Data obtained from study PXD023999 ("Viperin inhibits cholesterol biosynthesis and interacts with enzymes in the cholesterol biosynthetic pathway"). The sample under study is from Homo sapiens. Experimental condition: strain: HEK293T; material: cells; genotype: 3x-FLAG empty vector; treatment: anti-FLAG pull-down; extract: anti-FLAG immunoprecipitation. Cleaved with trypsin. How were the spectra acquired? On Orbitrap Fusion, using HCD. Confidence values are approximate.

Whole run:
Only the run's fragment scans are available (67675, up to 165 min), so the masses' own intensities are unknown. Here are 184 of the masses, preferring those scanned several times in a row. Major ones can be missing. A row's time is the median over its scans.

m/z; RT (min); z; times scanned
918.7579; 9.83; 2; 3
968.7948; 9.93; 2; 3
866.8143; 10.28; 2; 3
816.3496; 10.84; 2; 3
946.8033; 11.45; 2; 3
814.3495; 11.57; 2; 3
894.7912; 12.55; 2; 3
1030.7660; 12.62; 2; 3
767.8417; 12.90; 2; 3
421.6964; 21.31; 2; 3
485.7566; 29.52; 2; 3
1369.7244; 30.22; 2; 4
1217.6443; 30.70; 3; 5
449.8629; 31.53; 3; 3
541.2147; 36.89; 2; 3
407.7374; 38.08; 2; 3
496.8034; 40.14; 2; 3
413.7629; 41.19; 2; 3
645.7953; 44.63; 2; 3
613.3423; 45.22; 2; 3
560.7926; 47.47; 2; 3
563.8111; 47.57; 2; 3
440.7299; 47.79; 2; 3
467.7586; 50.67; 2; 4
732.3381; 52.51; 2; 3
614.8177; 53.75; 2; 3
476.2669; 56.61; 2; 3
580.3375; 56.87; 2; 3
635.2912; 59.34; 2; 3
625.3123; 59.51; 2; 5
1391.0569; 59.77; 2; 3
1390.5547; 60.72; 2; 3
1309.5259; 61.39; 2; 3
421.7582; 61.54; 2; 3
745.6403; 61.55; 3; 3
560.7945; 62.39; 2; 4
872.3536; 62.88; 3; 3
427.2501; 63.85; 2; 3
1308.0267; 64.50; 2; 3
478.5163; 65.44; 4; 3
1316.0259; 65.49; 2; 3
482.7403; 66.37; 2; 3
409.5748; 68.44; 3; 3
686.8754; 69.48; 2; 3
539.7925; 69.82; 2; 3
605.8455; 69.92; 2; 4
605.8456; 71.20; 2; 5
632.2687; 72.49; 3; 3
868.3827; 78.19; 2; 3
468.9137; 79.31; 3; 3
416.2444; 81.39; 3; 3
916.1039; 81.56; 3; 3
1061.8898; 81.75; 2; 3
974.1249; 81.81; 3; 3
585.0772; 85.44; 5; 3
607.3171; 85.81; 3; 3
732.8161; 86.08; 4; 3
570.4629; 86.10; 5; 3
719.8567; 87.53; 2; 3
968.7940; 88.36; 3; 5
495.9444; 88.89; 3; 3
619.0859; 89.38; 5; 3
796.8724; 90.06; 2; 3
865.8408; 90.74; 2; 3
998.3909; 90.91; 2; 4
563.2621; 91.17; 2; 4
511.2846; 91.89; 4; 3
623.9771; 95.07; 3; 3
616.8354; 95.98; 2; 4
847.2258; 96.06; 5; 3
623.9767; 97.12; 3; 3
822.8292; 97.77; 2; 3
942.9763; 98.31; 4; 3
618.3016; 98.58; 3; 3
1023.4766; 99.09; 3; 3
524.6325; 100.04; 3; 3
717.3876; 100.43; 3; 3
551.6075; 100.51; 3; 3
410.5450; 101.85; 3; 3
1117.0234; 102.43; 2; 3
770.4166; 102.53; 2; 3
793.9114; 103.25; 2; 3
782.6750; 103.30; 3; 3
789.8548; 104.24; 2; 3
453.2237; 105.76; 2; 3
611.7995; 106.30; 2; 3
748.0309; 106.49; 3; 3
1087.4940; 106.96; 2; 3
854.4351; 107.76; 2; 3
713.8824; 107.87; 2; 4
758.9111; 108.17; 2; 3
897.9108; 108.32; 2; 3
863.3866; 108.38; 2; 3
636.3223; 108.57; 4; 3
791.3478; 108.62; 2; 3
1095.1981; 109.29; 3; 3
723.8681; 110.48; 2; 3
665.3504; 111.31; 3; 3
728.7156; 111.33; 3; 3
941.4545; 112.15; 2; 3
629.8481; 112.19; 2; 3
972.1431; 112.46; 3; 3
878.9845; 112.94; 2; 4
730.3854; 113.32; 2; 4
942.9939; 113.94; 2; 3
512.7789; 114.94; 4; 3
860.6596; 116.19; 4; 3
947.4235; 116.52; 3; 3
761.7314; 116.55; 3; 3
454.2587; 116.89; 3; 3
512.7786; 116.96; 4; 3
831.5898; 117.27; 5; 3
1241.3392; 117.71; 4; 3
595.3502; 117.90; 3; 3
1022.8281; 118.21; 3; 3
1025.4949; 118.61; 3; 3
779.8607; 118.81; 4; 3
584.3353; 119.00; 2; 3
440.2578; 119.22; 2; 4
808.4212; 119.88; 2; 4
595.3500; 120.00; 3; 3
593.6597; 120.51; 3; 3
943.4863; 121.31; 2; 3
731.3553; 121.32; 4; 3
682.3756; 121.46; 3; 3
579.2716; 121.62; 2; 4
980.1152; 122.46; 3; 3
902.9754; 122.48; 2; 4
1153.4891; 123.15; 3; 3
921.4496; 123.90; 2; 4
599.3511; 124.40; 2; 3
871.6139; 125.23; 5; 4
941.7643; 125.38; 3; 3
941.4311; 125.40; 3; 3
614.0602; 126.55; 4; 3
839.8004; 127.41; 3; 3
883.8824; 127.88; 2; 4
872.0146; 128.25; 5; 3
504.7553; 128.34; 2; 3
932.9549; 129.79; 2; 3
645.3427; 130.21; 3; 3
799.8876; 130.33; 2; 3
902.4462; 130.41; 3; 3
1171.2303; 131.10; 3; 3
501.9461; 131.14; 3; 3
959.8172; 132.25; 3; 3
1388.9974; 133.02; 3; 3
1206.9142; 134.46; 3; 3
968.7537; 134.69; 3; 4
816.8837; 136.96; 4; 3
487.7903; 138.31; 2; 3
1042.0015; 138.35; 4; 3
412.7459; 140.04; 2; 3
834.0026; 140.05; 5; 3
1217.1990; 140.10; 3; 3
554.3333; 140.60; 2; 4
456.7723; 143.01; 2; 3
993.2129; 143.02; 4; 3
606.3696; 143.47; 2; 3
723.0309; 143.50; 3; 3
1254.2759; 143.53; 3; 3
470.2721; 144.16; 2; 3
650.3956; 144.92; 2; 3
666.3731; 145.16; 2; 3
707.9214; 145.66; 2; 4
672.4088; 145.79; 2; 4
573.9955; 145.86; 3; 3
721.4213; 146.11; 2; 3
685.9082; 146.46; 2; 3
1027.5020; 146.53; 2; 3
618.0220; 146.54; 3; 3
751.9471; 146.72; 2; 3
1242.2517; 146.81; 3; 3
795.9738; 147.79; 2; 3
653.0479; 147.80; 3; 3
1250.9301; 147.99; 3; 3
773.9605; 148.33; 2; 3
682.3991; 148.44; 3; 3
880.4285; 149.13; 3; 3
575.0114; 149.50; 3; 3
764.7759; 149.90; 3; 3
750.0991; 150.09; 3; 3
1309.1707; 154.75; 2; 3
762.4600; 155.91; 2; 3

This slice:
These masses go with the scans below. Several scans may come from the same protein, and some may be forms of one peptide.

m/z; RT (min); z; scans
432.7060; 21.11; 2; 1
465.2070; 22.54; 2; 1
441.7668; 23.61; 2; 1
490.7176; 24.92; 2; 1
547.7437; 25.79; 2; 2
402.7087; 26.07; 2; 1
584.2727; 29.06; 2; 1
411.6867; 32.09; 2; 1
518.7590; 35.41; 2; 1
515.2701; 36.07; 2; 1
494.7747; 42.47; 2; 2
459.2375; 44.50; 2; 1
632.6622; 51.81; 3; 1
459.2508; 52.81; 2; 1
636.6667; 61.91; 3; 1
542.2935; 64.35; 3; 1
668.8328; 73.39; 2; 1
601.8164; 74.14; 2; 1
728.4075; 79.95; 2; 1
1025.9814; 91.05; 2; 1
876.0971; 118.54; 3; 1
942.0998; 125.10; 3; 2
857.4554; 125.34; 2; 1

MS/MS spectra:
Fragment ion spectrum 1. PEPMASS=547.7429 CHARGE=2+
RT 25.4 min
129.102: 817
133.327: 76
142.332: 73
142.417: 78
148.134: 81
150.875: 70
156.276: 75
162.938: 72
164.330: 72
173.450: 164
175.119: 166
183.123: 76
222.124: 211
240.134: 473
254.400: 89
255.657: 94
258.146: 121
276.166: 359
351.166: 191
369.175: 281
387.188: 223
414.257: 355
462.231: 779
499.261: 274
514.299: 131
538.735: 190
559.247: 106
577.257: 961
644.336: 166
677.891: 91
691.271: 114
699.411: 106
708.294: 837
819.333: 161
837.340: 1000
Fragment annotation: 175.119 [y1 +R] | 276.166 [y2 +T] | 462.231 [y4 +GE] | 577.257 [y5 +N[Deamidated]] | 708.294 [y6 +M] | 837.340 [y7 +E] | 258.146 [b2 +EK] | 387.188 [b3 +E] | 559.247 [y5-H2O] | 691.271 [y6-NH3] | 240.134 [b2-H2O] | 369.175 [b3-H2O] | 538.735 [precursor-H2O^2]
Top hit: EKEMN[Deamidated]GETR
Reliability: almost certain
Source protein: Nucleolar RNA helicase 2 (DDX21, Q9NR30)

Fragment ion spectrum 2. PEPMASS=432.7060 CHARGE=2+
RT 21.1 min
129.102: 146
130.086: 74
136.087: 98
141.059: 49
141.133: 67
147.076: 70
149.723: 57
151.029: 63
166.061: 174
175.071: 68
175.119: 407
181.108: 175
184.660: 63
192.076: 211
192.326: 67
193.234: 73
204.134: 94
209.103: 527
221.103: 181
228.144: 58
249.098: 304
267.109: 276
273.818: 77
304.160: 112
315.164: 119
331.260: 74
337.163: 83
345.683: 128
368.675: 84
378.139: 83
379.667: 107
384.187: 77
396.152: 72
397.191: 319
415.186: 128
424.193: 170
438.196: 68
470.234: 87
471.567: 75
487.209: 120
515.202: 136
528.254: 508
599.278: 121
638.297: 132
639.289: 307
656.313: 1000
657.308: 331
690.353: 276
Fragment annotation: 175.119 [y1 +R] | 304.160 [y2 +E] | 528.254 [y4 +SH] | 656.313 [y5 +Q] | 397.191 [y6^2 +H] | 209.103 [b2 +AH] | 337.163 [b3 +Q] | 424.193 [b4 +S] | 638.297 [y5-H2O] | 639.289 [y5-NH3] | 181.108 [a2] | 249.098 [int(HE-H2O)] | 267.109 [int(HE)]
Top hit: AHQSHER
Reliability: almost certain
Source protein: Paired amphipathic helix protein Sin3a (SIN3A, Q96ST3)

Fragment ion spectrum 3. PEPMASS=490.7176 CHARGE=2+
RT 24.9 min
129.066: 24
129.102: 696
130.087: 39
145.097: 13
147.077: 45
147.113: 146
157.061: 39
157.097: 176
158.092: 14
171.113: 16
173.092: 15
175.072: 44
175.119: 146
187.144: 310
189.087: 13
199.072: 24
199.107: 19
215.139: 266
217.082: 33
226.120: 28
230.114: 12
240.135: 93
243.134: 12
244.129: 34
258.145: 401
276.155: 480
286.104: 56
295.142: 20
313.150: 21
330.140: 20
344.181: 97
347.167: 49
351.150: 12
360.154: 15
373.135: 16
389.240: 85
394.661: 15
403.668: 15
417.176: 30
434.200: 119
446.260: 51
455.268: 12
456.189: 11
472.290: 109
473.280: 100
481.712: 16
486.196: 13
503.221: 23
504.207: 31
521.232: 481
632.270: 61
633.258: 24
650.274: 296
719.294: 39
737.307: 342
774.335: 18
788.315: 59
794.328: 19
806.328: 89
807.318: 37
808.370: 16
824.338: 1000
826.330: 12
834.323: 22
Fragment annotation: 175.119 [y1 +R] | 347.167 [y3 +GD] | 434.200 [y4 +S] | 521.232 [y5 +S] | 650.274 [y6 +E] | 737.307 [y7 +S] | 824.338 [y8 +S] | 157.097 [b2 +GV] | 244.129 [b3 +S] | 158.092 [y1-NH3] | 330.140 [y3-NH3] | 417.176 [y4-NH3] | 503.221 [y5-H2O] | 504.207 [y5-NH3] | 632.270 [y6-H2O] | 719.294 [y7-H2O] | 360.154 [y7-H2O^2] | 807.318 [y8-NH3] | 403.668 [y8-H2O^2] | 226.120 [b3-H2O] | 313.150 [b4-H2O] | 129.102 [a2] | 481.712 [precursor-H2O^2] | 147.077 [int(SS-CO)] | 157.061 [int(SS-H2O)] | 175.072 [int(SS)] | 189.087 [int(SE-CO)] | 199.072 [int(SE-H2O)] | 217.082 [int(SE)]
Top hit: GVSSESSGDR
Reliability: almost certain
Source protein: Splicing factor 3B subunit 2 (SF3B2, Q13435)

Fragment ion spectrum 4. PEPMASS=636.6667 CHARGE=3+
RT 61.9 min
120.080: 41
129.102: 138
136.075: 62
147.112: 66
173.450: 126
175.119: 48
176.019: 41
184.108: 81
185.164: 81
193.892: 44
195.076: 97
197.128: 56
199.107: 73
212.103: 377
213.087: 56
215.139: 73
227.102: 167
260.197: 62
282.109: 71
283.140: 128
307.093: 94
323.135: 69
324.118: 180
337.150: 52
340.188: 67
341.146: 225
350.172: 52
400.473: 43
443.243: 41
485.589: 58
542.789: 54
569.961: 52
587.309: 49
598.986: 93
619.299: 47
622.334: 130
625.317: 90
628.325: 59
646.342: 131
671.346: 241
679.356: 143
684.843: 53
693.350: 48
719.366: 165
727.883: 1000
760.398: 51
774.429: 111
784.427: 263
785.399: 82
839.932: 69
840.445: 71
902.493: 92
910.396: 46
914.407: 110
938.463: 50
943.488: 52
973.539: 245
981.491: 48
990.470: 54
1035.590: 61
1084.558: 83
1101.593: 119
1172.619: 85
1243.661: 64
Fragment annotation: 147.112 [y1 +K] | 260.197 [y2 +L] | 646.342 [y5 +EEQ] | 774.429 [y6 +K] | 902.493 [y7 +Q] | 973.539 [y8 +A] | 1101.593 [y9 +Q] | 1172.619 [y10 +A] | 1243.661 [y11 +A] | 622.334 [y11^2] | 679.356 [y12^2 +N] | 727.883 [y13^2 +P] | 784.427 [y14^2 +L] | 212.103 [b2 +NP] | 341.146 [b3 +E] | 129.102 [y1-H2O] | 628.325 [y5-H2O] | 443.243 [y7-NH3^2] | 1084.558 [y9-NH3] | 542.789 [y9-NH3^2] | 719.366 [y13-NH3^2] | 839.932 [y15-H2O^2] | 840.445 [y15-NH3^2] | 195.076 [b2-NH3] | 323.135 [b3-H2O] | 324.118 [b3-NH3] | 184.108 [a2] | 199.107 [int(PE-CO)] | 227.102 [int(PE)] | 283.140 [int(PNA)] | 340.188 [int(PEL)]
Top hit: NPELPNAAQAQKEEQLK
Reliability: almost certain
Source protein: SWI/SNF-related matrix-associated actin-dependent regulator of chromatin subfamily A member 5 (SMARCA5, O60264)

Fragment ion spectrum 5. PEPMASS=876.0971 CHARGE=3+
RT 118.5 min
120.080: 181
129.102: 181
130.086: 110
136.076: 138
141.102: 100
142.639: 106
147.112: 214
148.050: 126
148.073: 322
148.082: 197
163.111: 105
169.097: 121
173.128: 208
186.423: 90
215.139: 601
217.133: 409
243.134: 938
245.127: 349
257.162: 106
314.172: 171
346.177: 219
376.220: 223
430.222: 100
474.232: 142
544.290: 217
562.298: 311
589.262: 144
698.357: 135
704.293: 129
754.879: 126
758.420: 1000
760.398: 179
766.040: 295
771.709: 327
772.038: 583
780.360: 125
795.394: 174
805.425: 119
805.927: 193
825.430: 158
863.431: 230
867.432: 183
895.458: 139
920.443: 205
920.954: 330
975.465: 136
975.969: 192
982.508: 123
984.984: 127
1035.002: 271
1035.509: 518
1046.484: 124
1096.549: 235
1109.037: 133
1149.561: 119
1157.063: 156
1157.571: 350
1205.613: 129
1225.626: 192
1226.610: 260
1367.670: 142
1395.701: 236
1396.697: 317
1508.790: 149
Fragment annotation: 147.112 [y1 +K] | 376.220 [y3 +TQ] | 562.298 [y4 +W] | 758.420 [y6 +PV] | 982.508 [y8 +SH] | 1096.549 [y9 +N] | 1395.701 [y12 +GLE] | 698.357 [y12^2] | 1508.790 [y13 +L] | 805.425 [y14^2 +T] | 920.443 [y16^2 +DD] | 1035.002 [y18^2 +TQ] | 1157.063 [y20^2 +PF] | 771.709 [y20^3] | 795.394 [y21^3 +A] | 243.134 [b2 +LE] | 314.172 [b3 +A] | 129.102 [y1-H2O] | 130.086 [y1-NH3] | 257.162 [y2-H2O] | 544.290 [y4-H2O] | 975.465 [y17-H2O^2] | 975.969 [y17-NH3^2] | 215.139 [a2] | 141.102 [int(AP-CO)] | 169.097 [int(AP)] | 217.133 [int(PF-CO)] | 245.127 [int(PF)] | 346.177 [int(PFT)] | 474.232 [int(PFTQ)] | 589.262 [int(PFTQD)] | 704.293 [int(PFTQDD)] | 120.080 [imm F] | 772.038 [y20^3 isotope] | 805.927 [y14^2 isotope] | 1035.509 [y18^2 isotope] | 1157.571 [y20^2 isotope] | 1396.697 [y12 isotope]
Top hit: LEAPFTQDDTLGLENSHPVWTQK
Reliability: almost certain
Source protein: Transforming acidic coiled-coil-containing protein 3 (TACC3, Q9Y6A5)

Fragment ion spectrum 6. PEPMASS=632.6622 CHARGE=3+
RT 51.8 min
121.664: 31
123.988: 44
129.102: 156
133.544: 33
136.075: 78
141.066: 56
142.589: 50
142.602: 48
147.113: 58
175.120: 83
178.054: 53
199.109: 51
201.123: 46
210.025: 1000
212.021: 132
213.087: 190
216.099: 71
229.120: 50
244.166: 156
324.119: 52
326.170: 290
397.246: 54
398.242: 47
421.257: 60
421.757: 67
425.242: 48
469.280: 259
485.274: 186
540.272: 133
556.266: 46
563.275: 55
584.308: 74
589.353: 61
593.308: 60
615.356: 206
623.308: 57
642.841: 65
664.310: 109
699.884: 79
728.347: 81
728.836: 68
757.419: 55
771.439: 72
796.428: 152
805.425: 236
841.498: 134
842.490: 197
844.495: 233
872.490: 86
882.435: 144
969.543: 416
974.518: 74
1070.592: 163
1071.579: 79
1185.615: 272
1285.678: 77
Fragment annotation: 147.113 [y1 +K] | 244.166 [y2 +P] | 469.280 [y4 +PQ] | 771.439 [y7 +SSK] | 872.490 [y8 +T] | 969.543 [y9 +P] | 485.274 [y9^2] | 1070.592 [y10 +T] | 1185.615 [y11 +D] | 593.308 [y11^2] | 642.841 [y12^2 +V] | 805.425 [y15^2 +PDL] | 129.102 [y1-H2O] | 584.308 [y11-H2O^2] | 796.428 [y15-H2O^2] | 141.066 [b2-H2O] | 326.170 [int(PDL)] | 425.242 [int(PDLV)] | 540.272 [int(PDLVD)]
Top hit: ASQPDLVDTPTSSKPQPK
Reliability: almost certain
Source protein: Proliferation marker protein Ki-67 (MKI67, P46013)

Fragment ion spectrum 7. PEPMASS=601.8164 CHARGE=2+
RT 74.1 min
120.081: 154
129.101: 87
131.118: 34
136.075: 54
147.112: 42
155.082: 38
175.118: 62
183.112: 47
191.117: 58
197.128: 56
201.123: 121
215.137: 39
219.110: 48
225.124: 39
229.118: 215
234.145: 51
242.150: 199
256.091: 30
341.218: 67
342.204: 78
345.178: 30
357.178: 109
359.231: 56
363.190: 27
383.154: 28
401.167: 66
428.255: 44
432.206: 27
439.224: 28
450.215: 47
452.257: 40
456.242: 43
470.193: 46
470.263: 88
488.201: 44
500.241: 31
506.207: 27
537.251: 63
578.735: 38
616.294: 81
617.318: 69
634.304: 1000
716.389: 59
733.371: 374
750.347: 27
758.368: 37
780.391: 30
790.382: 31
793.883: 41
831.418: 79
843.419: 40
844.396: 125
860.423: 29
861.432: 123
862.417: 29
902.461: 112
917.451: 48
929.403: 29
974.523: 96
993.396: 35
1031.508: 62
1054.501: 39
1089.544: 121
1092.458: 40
Fragment annotation: 147.112 [y1 +K] | 234.145 [y2 +S] | 363.190 [y3 +E] | 450.215 [y4 +S] | 537.251 [y5 +S] | 634.304 [y6 +P] | 733.371 [y7 +V] | 861.432 [y8 +Q] | 974.523 [y9 +L] | 1089.544 [y10 +D] | 229.118 [b2 +ID] | 342.204 [b3 +L] | 470.263 [b4 +Q] | 129.101 [y1-H2O] | 345.178 [y3-H2O] | 432.206 [y4-H2O] | 616.294 [y6-H2O] | 843.419 [y8-H2O] | 844.396 [y8-NH3] | 452.257 [b4-H2O] | 201.123 [a2] | 197.128 [int(VP)] | 242.150 [int(LQ)] | 341.218 [int(LQV)] | 357.178 [int(DLQ)] | 401.167 [int(PSSE)] | 488.201 [int(PSSES)]
Top hit: IDLQVPSSESK
Reliability: almost certain
Source protein: RNA polymerase-associated protein RTF1 homolog (RTF1, Q92541)

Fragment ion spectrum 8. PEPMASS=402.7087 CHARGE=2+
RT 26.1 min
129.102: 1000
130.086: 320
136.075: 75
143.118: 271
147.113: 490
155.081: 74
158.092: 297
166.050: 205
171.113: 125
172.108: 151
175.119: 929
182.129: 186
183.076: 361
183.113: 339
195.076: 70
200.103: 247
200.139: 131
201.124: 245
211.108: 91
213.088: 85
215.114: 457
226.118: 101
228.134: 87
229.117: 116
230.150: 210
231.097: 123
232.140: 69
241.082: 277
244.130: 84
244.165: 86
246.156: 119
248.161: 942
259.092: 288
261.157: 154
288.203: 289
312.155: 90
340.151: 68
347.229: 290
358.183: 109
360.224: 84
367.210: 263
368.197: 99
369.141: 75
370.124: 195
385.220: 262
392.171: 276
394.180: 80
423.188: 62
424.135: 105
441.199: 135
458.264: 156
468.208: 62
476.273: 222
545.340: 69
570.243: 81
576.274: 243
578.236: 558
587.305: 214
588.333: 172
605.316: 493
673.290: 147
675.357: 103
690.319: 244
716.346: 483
Fragment annotation: 147.113 [y1 +K] | 248.161 [y2 +T] | 347.229 [y3 +V] | 476.273 [y4 +E] | 605.316 [y5 +E] | 200.103 [b2 +AQ] | 129.102 [y1-H2O] | 130.086 [y1-NH3] | 230.150 [y2-H2O] | 458.264 [y4-H2O] | 587.305 [y5-H2O] | 716.346 [y6-NH3] | 358.183 [y6-H2O^2] | 183.076 [b2-NH3] | 172.108 [a2]
Top hit: AQEEVTK
Reliability: almost certain
Source protein: Structural maintenance of chromosomes protein 2 (SMC2, O95347)

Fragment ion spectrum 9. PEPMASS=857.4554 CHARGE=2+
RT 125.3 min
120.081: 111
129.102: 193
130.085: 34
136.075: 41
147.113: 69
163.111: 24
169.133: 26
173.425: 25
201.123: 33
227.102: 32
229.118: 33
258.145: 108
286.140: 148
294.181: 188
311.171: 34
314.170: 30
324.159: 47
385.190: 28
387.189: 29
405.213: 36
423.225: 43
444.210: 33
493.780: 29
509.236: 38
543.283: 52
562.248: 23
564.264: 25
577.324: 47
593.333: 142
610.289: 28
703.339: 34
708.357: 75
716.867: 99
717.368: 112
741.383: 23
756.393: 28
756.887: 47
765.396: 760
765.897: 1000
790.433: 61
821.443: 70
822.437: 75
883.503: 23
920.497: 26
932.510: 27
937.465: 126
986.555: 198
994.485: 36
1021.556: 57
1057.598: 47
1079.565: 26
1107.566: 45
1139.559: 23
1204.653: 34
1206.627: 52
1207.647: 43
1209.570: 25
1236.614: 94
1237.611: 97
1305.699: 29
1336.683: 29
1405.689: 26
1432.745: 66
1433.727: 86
Fragment annotation: 147.113 [y1 +K] | 294.181 [y2 +F] | 423.225 [y3 +E] | 593.333 [y5 +GL] | 708.357 [y6 +D] | 821.443 [y7 +L] | 920.497 [y8 +V] | 1021.556 [y9 +T] | 1206.627 [y11 +GQ] | 1432.745 [y13 +PE] | 716.867 [y13^2] | 765.396 [y14^2 +P] | 129.102 [y1-H2O] | 130.085 [y1-NH3] | 405.213 [y3-H2O] | 756.393 [y14-H2O^2] | 756.887 [y14-NH3^2] | 286.140 [int(LDG)] | 509.236 [int(PPEGQ)] | 120.081 [imm F] | 717.368 [y13^2 isotope] | 765.897 [y14^2 isotope]
Top hit: LAPPEGQTVLDGLEFK
Reliability: almost certain
Source protein: Structural maintenance of chromosomes protein 2 (SMC2, O95347)

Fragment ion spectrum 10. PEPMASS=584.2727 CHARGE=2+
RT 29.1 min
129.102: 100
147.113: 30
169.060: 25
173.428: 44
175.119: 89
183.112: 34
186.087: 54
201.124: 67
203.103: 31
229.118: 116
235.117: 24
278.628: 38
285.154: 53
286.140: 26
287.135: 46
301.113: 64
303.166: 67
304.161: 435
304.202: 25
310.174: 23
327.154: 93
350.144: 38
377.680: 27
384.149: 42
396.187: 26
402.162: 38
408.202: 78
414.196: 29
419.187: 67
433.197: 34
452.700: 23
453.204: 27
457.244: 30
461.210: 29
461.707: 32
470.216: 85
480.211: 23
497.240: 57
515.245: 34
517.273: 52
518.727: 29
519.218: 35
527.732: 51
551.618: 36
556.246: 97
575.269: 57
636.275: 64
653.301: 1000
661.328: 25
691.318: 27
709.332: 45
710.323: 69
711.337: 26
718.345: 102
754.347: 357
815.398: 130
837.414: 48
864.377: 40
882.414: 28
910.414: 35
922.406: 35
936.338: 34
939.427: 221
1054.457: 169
Fragment annotation: 175.119 [y1 +R] | 304.161 [y2 +E] | 419.187 [y3 +D] | 556.246 [y4 +H] | 653.301 [y5 +P] | 327.154 [y5^2] | 754.347 [y6 +T] | 377.680 [y6^2] | 882.414 [y7 +Q] | 939.427 [y8 +G] | 470.216 [y8^2] | 1054.457 [y9 +D] | 527.732 [y9^2] | 229.118 [b2 +LD] | 286.140 [b3 +G] | 414.196 [b4 +Q] | 515.245 [b5 +T] | 864.377 [b8 +PHD] | 287.135 [y2-NH3] | 402.162 [y3-NH3] | 636.275 [y5-NH3] | 433.197 [y7-NH3^2] | 922.406 [y8-NH3] | 461.210 [y8-H2O^2] | 461.707 [y8-NH3^2] | 518.727 [y9-H2O^2] | 519.218 [y9-NH3^2] | 396.187 [b4-H2O] | 497.240 [b5-H2O] | 201.124 [a2] | 575.269 [precursor-H2O^2] | 186.087 [int(GQ)] | 235.117 [int(PH)] | 301.113 [int(DGQ)] | 350.144 [int(PHD)]
Top hit: LDGQTPHDER
Reliability: almost certain
Source protein: SWI/SNF-related matrix-associated actin-dependent regulator of chromatin subfamily A member 5 (SMARCA5, O60264)

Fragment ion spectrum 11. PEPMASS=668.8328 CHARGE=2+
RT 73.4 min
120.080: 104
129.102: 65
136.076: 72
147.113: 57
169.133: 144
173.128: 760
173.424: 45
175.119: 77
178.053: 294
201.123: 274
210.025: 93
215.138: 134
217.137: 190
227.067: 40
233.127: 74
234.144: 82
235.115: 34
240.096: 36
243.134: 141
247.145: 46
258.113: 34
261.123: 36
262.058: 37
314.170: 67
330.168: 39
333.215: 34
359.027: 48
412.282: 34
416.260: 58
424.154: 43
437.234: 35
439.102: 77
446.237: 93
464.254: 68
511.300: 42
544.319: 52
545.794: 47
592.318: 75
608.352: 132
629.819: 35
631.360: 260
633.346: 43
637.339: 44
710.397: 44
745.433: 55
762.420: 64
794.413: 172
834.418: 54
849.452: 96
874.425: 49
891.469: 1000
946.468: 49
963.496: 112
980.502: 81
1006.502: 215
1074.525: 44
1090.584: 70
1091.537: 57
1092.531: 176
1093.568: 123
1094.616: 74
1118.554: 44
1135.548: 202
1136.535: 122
Fragment annotation: 147.113 [y1 +K] | 234.144 [y2 +S] | 333.215 [y3 +V] | 464.254 [y4 +M] | 592.318 [y5 +Q] | 762.420 [y7 +GI] | 849.452 [y8 +S] | 963.496 [y9 +N] | 1092.531 [y10 +E] | 129.102 [y1-H2O] | 446.237 [y4-H2O] | 946.468 [y9-NH3] | 1074.525 [y10-H2O] | 217.137 [a2]
Top hit: IMENSGIQMVSK
Reliability: almost certain
Source protein: ATPase family AAA domain-containing protein 5 (ATAD5, Q96QE3)

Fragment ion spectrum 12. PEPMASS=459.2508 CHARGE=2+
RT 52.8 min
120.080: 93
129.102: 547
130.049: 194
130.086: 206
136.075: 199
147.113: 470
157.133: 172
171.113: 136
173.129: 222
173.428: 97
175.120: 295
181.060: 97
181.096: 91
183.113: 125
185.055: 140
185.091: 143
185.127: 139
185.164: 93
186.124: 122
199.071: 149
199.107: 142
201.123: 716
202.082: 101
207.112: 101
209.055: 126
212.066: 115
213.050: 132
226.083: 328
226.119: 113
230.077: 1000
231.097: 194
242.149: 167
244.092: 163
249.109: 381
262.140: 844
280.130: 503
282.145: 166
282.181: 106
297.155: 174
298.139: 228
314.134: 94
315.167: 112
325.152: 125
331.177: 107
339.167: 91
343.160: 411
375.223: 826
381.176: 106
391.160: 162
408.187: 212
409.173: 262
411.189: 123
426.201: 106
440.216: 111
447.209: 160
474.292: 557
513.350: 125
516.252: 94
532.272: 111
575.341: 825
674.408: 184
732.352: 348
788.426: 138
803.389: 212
Fragment annotation: 147.113 [y1 +K] | 262.140 [y2 +D] | 375.223 [y3 +L] | 474.292 [y4 +V] | 575.341 [y5 +T] | 674.408 [y6 +V] | 244.092 [b2 +EN] | 343.160 [b3 +V] | 129.102 [y1-H2O] | 130.086 [y1-NH3] | 226.083 [b2-H2O] | 325.152 [b3-H2O] | 426.201 [b4-H2O] | 315.167 [a3]
Top hit: ENVTVLDK
Reliability: almost certain
Source protein: Condensin-2 complex subunit G2 (NCAPG2, Q86XI2)

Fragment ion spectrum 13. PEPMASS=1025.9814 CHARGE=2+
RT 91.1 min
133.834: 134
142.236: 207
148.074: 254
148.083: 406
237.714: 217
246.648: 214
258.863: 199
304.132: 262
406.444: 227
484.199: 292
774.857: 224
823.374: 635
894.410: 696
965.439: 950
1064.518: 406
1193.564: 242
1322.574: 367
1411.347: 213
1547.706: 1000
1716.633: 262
Fragment annotation: 823.374 [y8] | 894.410 [y9 +A] | 965.439 [y10 +A] | 1064.518 [y11 +V] | 1193.564 [y12 +E] | 1547.706 [y15 +PQE] | 304.132 [b3 +AMT]
Top hit: AMTLSPQEEVAAGQMASSSR
Reliability: highly likely
Source protein: Transforming acidic coiled-coil-containing protein 3 (TACC3, Q9Y6A5)

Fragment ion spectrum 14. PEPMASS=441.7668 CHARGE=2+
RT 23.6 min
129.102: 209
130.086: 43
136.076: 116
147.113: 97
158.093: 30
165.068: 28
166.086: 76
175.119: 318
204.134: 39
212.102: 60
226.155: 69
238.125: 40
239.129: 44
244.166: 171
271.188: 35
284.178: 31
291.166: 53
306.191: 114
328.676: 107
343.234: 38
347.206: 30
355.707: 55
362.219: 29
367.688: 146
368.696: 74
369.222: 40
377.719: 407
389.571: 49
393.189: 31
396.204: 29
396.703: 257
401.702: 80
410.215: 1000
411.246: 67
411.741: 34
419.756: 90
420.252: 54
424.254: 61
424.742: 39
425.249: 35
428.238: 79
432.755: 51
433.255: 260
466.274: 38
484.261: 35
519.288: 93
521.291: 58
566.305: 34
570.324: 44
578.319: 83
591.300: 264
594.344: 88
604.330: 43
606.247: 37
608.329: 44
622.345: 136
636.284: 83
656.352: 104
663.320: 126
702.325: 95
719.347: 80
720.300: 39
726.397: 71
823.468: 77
Fragment annotation: 147.113 [y1 +K] | 244.166 [y2 +P] | 570.324 [y5 +PQT] | 129.102 [y1-H2O] | 130.086 [y1-NH3] | 226.155 [y2-H2O] | 521.291 [b4-NH3] | 622.345 [b5-NH3] | 432.755 [precursor-H2O^2] | 433.255 [precursor-NH3^2]
Top hit: RRPQTPK
Reliability: highly likely
Source protein: Proliferation marker protein Ki-67 (MKI67, P46013)

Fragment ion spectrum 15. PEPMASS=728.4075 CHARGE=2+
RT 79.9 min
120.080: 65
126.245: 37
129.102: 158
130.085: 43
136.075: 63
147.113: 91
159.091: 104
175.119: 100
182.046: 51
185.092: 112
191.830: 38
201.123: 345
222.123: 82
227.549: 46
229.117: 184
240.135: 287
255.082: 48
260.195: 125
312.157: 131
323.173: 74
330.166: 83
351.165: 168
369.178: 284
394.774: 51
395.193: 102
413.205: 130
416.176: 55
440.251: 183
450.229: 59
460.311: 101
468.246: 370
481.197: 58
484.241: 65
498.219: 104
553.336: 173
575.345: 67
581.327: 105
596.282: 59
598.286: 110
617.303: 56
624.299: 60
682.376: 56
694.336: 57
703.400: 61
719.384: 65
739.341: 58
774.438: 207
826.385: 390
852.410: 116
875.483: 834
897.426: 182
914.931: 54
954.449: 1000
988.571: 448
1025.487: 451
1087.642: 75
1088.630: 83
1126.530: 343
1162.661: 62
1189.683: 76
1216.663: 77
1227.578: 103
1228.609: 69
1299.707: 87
Fragment annotation: 147.113 [y1 +K] | 260.195 [y2 +I] | 460.311 [y4 +TV] | 575.345 [y5 +D] | 703.400 [y6 +Q] | 774.438 [y7 +A] | 875.483 [y8 +T] | 988.571 [y9 +I] | 1087.642 [y10 +V] | 1216.663 [y11 +E] | 240.135 [b2 +[Gln->pyro-Glu]-QK] | 369.178 [b3 +E] | 468.246 [b4 +V] | 581.327 [b5 +I] | 682.376 [b6 +T] | 129.102 [y1-H2O] | 130.085 [y1-NH3] | 222.123 [b2-H2O] | 351.165 [b3-H2O] | 450.229 [b4-H2O] | 440.251 [a4] | 553.336 [a5] | 416.176 [int(TAQD)]
Top hit: [Gln->pyro-Glu]-QKEVITAQDTVIK
Reliability: almost certain
Source protein: Structural maintenance of chromosomes protein 2 (SMC2, O95347)

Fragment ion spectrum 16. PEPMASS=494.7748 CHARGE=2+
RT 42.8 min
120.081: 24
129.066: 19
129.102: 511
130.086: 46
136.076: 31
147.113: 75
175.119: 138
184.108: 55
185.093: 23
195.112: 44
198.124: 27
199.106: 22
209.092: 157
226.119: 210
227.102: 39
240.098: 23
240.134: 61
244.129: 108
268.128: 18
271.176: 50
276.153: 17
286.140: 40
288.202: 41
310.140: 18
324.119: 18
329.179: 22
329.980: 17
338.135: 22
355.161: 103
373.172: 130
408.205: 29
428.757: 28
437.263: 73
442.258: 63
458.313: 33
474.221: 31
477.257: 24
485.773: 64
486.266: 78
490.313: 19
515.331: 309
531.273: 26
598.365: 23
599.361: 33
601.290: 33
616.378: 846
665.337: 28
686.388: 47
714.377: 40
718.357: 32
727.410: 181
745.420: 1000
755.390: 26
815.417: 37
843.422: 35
Fragment annotation: 175.119 [y1 +R] | 288.202 [y2 +L] | 458.313 [y4 +GI] | 515.331 [y5 +G] | 616.378 [y6 +T] | 745.420 [y7 +E] | 437.263 [y8^2 +K] | 244.129 [b2 +DK] | 373.172 [b3 +E] | 474.221 [b4 +T] | 271.176 [y2-NH3] | 598.365 [y6-H2O] | 727.410 [y7-H2O] | 226.119 [b2-H2O] | 227.102 [b2-NH3] | 355.161 [b3-H2O] | 485.773 [precursor-H2O^2] | 486.266 [precursor-NH3^2]
Top hit: DKETGGILR
Reliability: almost certain
Source protein: Structural maintenance of chromosomes protein 2 (SMC2, O95347)

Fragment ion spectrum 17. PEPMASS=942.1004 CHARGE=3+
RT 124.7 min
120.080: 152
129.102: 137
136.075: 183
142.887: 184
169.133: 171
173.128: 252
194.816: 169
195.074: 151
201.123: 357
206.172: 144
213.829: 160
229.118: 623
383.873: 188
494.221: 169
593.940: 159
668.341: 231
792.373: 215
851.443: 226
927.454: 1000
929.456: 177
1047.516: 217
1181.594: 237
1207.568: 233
Fragment annotation: -
Top hit: no reliable match

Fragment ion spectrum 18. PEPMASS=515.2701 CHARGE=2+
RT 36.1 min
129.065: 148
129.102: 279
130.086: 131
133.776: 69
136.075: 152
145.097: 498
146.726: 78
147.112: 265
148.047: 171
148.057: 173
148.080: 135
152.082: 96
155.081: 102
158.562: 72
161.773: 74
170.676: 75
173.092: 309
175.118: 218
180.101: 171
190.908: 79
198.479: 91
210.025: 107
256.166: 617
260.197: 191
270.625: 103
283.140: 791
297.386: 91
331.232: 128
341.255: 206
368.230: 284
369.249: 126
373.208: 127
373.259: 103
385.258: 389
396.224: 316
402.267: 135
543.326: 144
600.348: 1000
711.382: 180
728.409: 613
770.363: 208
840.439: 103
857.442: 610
Fragment annotation: 175.118 [y1 +R] | 385.258 [y3 +PI] | 543.326 [y5 +GT] | 600.348 [y6 +G] | 728.409 [y7 +Q] | 857.442 [y8 +E] | 173.092 [b2 +TA] | 368.230 [y3-NH3] | 711.382 [y7-NH3] | 155.081 [b2-H2O] | 145.097 [a2]
Top hit: TAEQGGTPIR
Reliability: almost certain
Source protein: Intermembrane lipid transfer protein VPS13D (VPS13D, Q5THJ4)

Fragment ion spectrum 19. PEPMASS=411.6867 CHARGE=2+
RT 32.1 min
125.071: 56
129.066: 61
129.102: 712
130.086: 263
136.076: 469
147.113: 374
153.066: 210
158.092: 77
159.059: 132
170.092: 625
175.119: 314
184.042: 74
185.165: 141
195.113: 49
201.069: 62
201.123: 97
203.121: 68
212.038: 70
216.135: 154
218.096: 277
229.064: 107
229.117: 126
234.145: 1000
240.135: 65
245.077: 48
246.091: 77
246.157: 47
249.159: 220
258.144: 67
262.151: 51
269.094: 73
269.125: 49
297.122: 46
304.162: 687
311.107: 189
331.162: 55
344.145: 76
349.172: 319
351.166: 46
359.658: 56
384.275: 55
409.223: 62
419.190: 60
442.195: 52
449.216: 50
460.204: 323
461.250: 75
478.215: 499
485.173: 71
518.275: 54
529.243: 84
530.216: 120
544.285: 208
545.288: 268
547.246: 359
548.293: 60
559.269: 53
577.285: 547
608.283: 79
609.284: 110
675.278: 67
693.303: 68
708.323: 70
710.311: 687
Fragment annotation: 147.113 [y1 +K] | 234.145 [y2 +S] | 349.172 [y3 +D] | 478.215 [y4 +E] | 577.285 [y5 +V] | 708.323 [y6 +M] | 246.091 [b2 +NM] | 129.102 [y1-H2O] | 130.086 [y1-NH3] | 216.135 [y2-H2O] | 331.162 [y3-H2O] | 460.204 [y4-H2O] | 559.269 [y5-H2O] | 229.064 [b2-NH3] | 218.096 [a2] | 344.145 [int(VED)]
Top hit: NMVEDSK
Reliability: almost certain
Source protein: Structural maintenance of chromosomes protein 2 (SMC2, O95347)

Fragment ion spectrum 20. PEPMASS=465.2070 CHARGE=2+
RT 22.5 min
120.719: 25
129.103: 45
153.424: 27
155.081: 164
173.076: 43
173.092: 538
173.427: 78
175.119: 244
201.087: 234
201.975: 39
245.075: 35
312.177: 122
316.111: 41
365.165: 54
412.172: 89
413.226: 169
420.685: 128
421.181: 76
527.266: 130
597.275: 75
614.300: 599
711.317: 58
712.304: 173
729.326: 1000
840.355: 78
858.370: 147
Fragment annotation: 175.119 [y1 +R] | 312.177 [y2 +H] | 413.226 [y3 +T] | 527.266 [y4 +N] | 614.300 [y5 +S] | 729.326 [y6 +D] | 365.165 [y6^2] | 858.370 [y7 +E] | 201.087 [b2 +AE] | 316.111 [b3 +D] | 597.275 [y5-NH3] | 711.317 [y6-H2O] | 712.304 [y6-NH3] | 840.355 [y7-H2O] | 420.685 [y7-H2O^2] | 173.092 [a2] | 245.075 [int(ED)]
Top hit: AEDSNTHR
Reliability: almost certain
Source protein: Aspartate--tRNA ligase, cytoplasmic (DARS1, P14868)

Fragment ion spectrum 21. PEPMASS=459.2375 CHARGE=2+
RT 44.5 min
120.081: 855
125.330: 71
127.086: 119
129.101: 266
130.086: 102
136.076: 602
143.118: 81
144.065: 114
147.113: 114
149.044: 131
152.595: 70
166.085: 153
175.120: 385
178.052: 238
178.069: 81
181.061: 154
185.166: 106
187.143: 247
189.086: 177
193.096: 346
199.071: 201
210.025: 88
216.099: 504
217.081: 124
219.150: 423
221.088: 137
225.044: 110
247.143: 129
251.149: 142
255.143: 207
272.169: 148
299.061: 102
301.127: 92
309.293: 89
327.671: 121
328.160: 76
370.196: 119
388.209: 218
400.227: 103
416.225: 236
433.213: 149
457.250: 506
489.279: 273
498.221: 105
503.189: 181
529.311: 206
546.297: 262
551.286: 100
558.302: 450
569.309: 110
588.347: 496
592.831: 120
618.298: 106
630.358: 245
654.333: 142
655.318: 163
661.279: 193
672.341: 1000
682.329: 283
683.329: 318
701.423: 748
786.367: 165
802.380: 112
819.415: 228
Fragment annotation: 175.120 [y1 +R] | 272.169 [y2 +P] | 416.225 [y4 +SG] | 529.311 [y5 +L] | 630.358 [y6 +T] | 217.081 [b2 +DT] | 255.143 [y2-NH3] | 199.071 [b2-H2O] | 189.086 [a2]
Top hit: DTATLSGPR
Reliability: highly likely
Source protein: Intermembrane lipid transfer protein VPS13D (VPS13D, Q5THJ4)
Another precursor seems to contribute: VFNTGGAPR/2 at m/z 459.74, with 247.143 [b2] | 457.250 [y5] | 558.302 [y6] | 672.341 [y7] | 819.415 [y8]

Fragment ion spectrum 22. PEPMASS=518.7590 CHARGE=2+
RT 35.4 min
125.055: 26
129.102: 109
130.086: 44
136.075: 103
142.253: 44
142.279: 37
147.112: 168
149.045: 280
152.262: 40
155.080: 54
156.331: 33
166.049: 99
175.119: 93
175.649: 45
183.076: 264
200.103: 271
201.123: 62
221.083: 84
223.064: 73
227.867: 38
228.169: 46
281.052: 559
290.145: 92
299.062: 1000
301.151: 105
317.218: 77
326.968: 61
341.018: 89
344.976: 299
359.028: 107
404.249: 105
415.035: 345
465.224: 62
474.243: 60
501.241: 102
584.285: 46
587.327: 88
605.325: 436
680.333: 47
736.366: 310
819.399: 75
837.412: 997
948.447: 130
Fragment annotation: 147.112 [y1 +K] | 317.218 [y3 +GI] | 404.249 [y4 +S] | 605.325 [y6 +SN] | 736.366 [y7 +M] | 837.412 [y8 +T] | 200.103 [b2 +AQ] | 301.151 [b3 +T] | 129.102 [y1-H2O] | 130.086 [y1-NH3] | 819.399 [y8-H2O] | 948.447 [y9-NH3] | 183.076 [b2-NH3]
Top hit: AQTMSNSGIK
Reliability: almost certain
Source protein: Aminoacyl tRNA synthase complex-interacting multifunctional protein 1 (AIMP1, Q12904)

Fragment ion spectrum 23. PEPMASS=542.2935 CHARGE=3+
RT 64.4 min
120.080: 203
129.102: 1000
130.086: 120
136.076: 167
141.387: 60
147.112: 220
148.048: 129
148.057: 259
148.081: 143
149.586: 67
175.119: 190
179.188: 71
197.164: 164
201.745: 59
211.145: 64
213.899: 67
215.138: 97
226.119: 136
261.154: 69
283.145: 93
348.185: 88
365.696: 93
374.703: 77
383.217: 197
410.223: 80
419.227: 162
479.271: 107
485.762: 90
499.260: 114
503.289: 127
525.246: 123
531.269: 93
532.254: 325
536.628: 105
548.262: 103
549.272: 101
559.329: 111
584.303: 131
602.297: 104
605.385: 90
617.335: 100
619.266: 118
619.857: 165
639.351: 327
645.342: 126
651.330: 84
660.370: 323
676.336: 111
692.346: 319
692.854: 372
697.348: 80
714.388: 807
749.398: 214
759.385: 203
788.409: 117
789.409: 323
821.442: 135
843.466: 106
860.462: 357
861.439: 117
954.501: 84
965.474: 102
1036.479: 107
Fragment annotation: 147.112 [y1 +K] | 261.154 [y2 +N] | 348.185 [y3 +S] | 419.227 [y4 +A] | 548.262 [y5 +E] | 676.336 [y6 +Q] | 789.409 [y7 +L] | 860.462 [y8 +A] | 499.260 [y9^2 +H] | 584.303 [y11^2 +GL] | 692.346 [y13^2 +TD] | 383.217 [b7^2] | 639.351 [b12^2] | 129.102 [y1-H2O] | 130.086 [y1-NH3] | 374.703 [b7-NH3^2] | 410.223 [b8-NH3^2] | 536.628 [precursor-NH3^3] | 692.854 [y13^2 isotope]
Top hit: KITDGLHALQEASNK
Reliability: almost certain
Source protein: Structural maintenance of chromosomes protein 2 (SMC2, O95347)

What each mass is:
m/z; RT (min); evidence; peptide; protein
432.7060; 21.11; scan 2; AHQSHER; SIN3A
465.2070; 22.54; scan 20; AEDSNTHR; DARS1
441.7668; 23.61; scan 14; RRPQTPK; MKI67
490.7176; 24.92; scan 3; GVSSESSGDR; SF3B2
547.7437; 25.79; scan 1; EKEMN[Deamidated]GETR; DDX21
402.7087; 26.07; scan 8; AQEEVTK; SMC2
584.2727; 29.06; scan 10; LDGQTPHDER; SMARCA5
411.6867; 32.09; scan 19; NMVEDSK; SMC2
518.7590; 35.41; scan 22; AQTMSNSGIK; AIMP1
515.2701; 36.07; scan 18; TAEQGGTPIR; VPS13D
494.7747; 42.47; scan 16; DKETGGILR; SMC2
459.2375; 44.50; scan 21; DTATLSGPR; VPS13D
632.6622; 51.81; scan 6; ASQPDLVDTPTSSKPQPK; MKI67
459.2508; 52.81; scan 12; ENVTVLDK; NCAPG2
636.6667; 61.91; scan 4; NPELPNAAQAQKEEQLK; SMARCA5
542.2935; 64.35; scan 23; KITDGLHALQEASNK; SMC2
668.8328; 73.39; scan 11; IMENSGIQMVSK; ATAD5
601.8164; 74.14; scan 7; IDLQVPSSESK; RTF1
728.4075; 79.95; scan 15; [Gln->pyro-Glu]-QKEVITAQDTVIK; SMC2
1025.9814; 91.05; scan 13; AMTLSPQEEVAAGQMASSSR; TACC3
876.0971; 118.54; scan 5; LEAPFTQDDTLGLENSHPVWTQK; TACC3
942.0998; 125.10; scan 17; unassigned; -
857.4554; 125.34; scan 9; LAPPEGQTVLDGLEFK; SMC2

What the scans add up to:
- Scans 4 and 10: 2 peptides of SWI/SNF-related matrix-associated actin-dependent regulator of chromatin subfamily A member 5 (SMARCA5, O60264). These scans cover residues 529-538 and 803-819 of its 1052 residues.
- Scans 5 and 13: 2 peptides of Transforming acidic coiled-coil-containing protein 3 (TACC3, Q9Y6A5). These scans cover residues 78-100 and 313-332 of its 838 residues.
- Scans 6 and 14: 2 peptides of Proliferation marker protein Ki-67 (MKI67, P46013). These scans cover residues 1331-1337 and 1739-1756 of its 3256 residues.
- Scans 8, 9, 15, 16, 19 and 23: 6 peptides of Structural maintenance of chromosomes protein 2 (SMC2, O95347). These scans cover residues 289-297, 337-343, 354-368, 871-890 and 1056-1071 of its 1197 residues.
- Scans 18 and 21: 2 peptides of Intermembrane lipid transfer protein VPS13D (VPS13D, Q5THJ4). These scans cover residues 3973-3982 and 4213-4221 of its 4388 residues.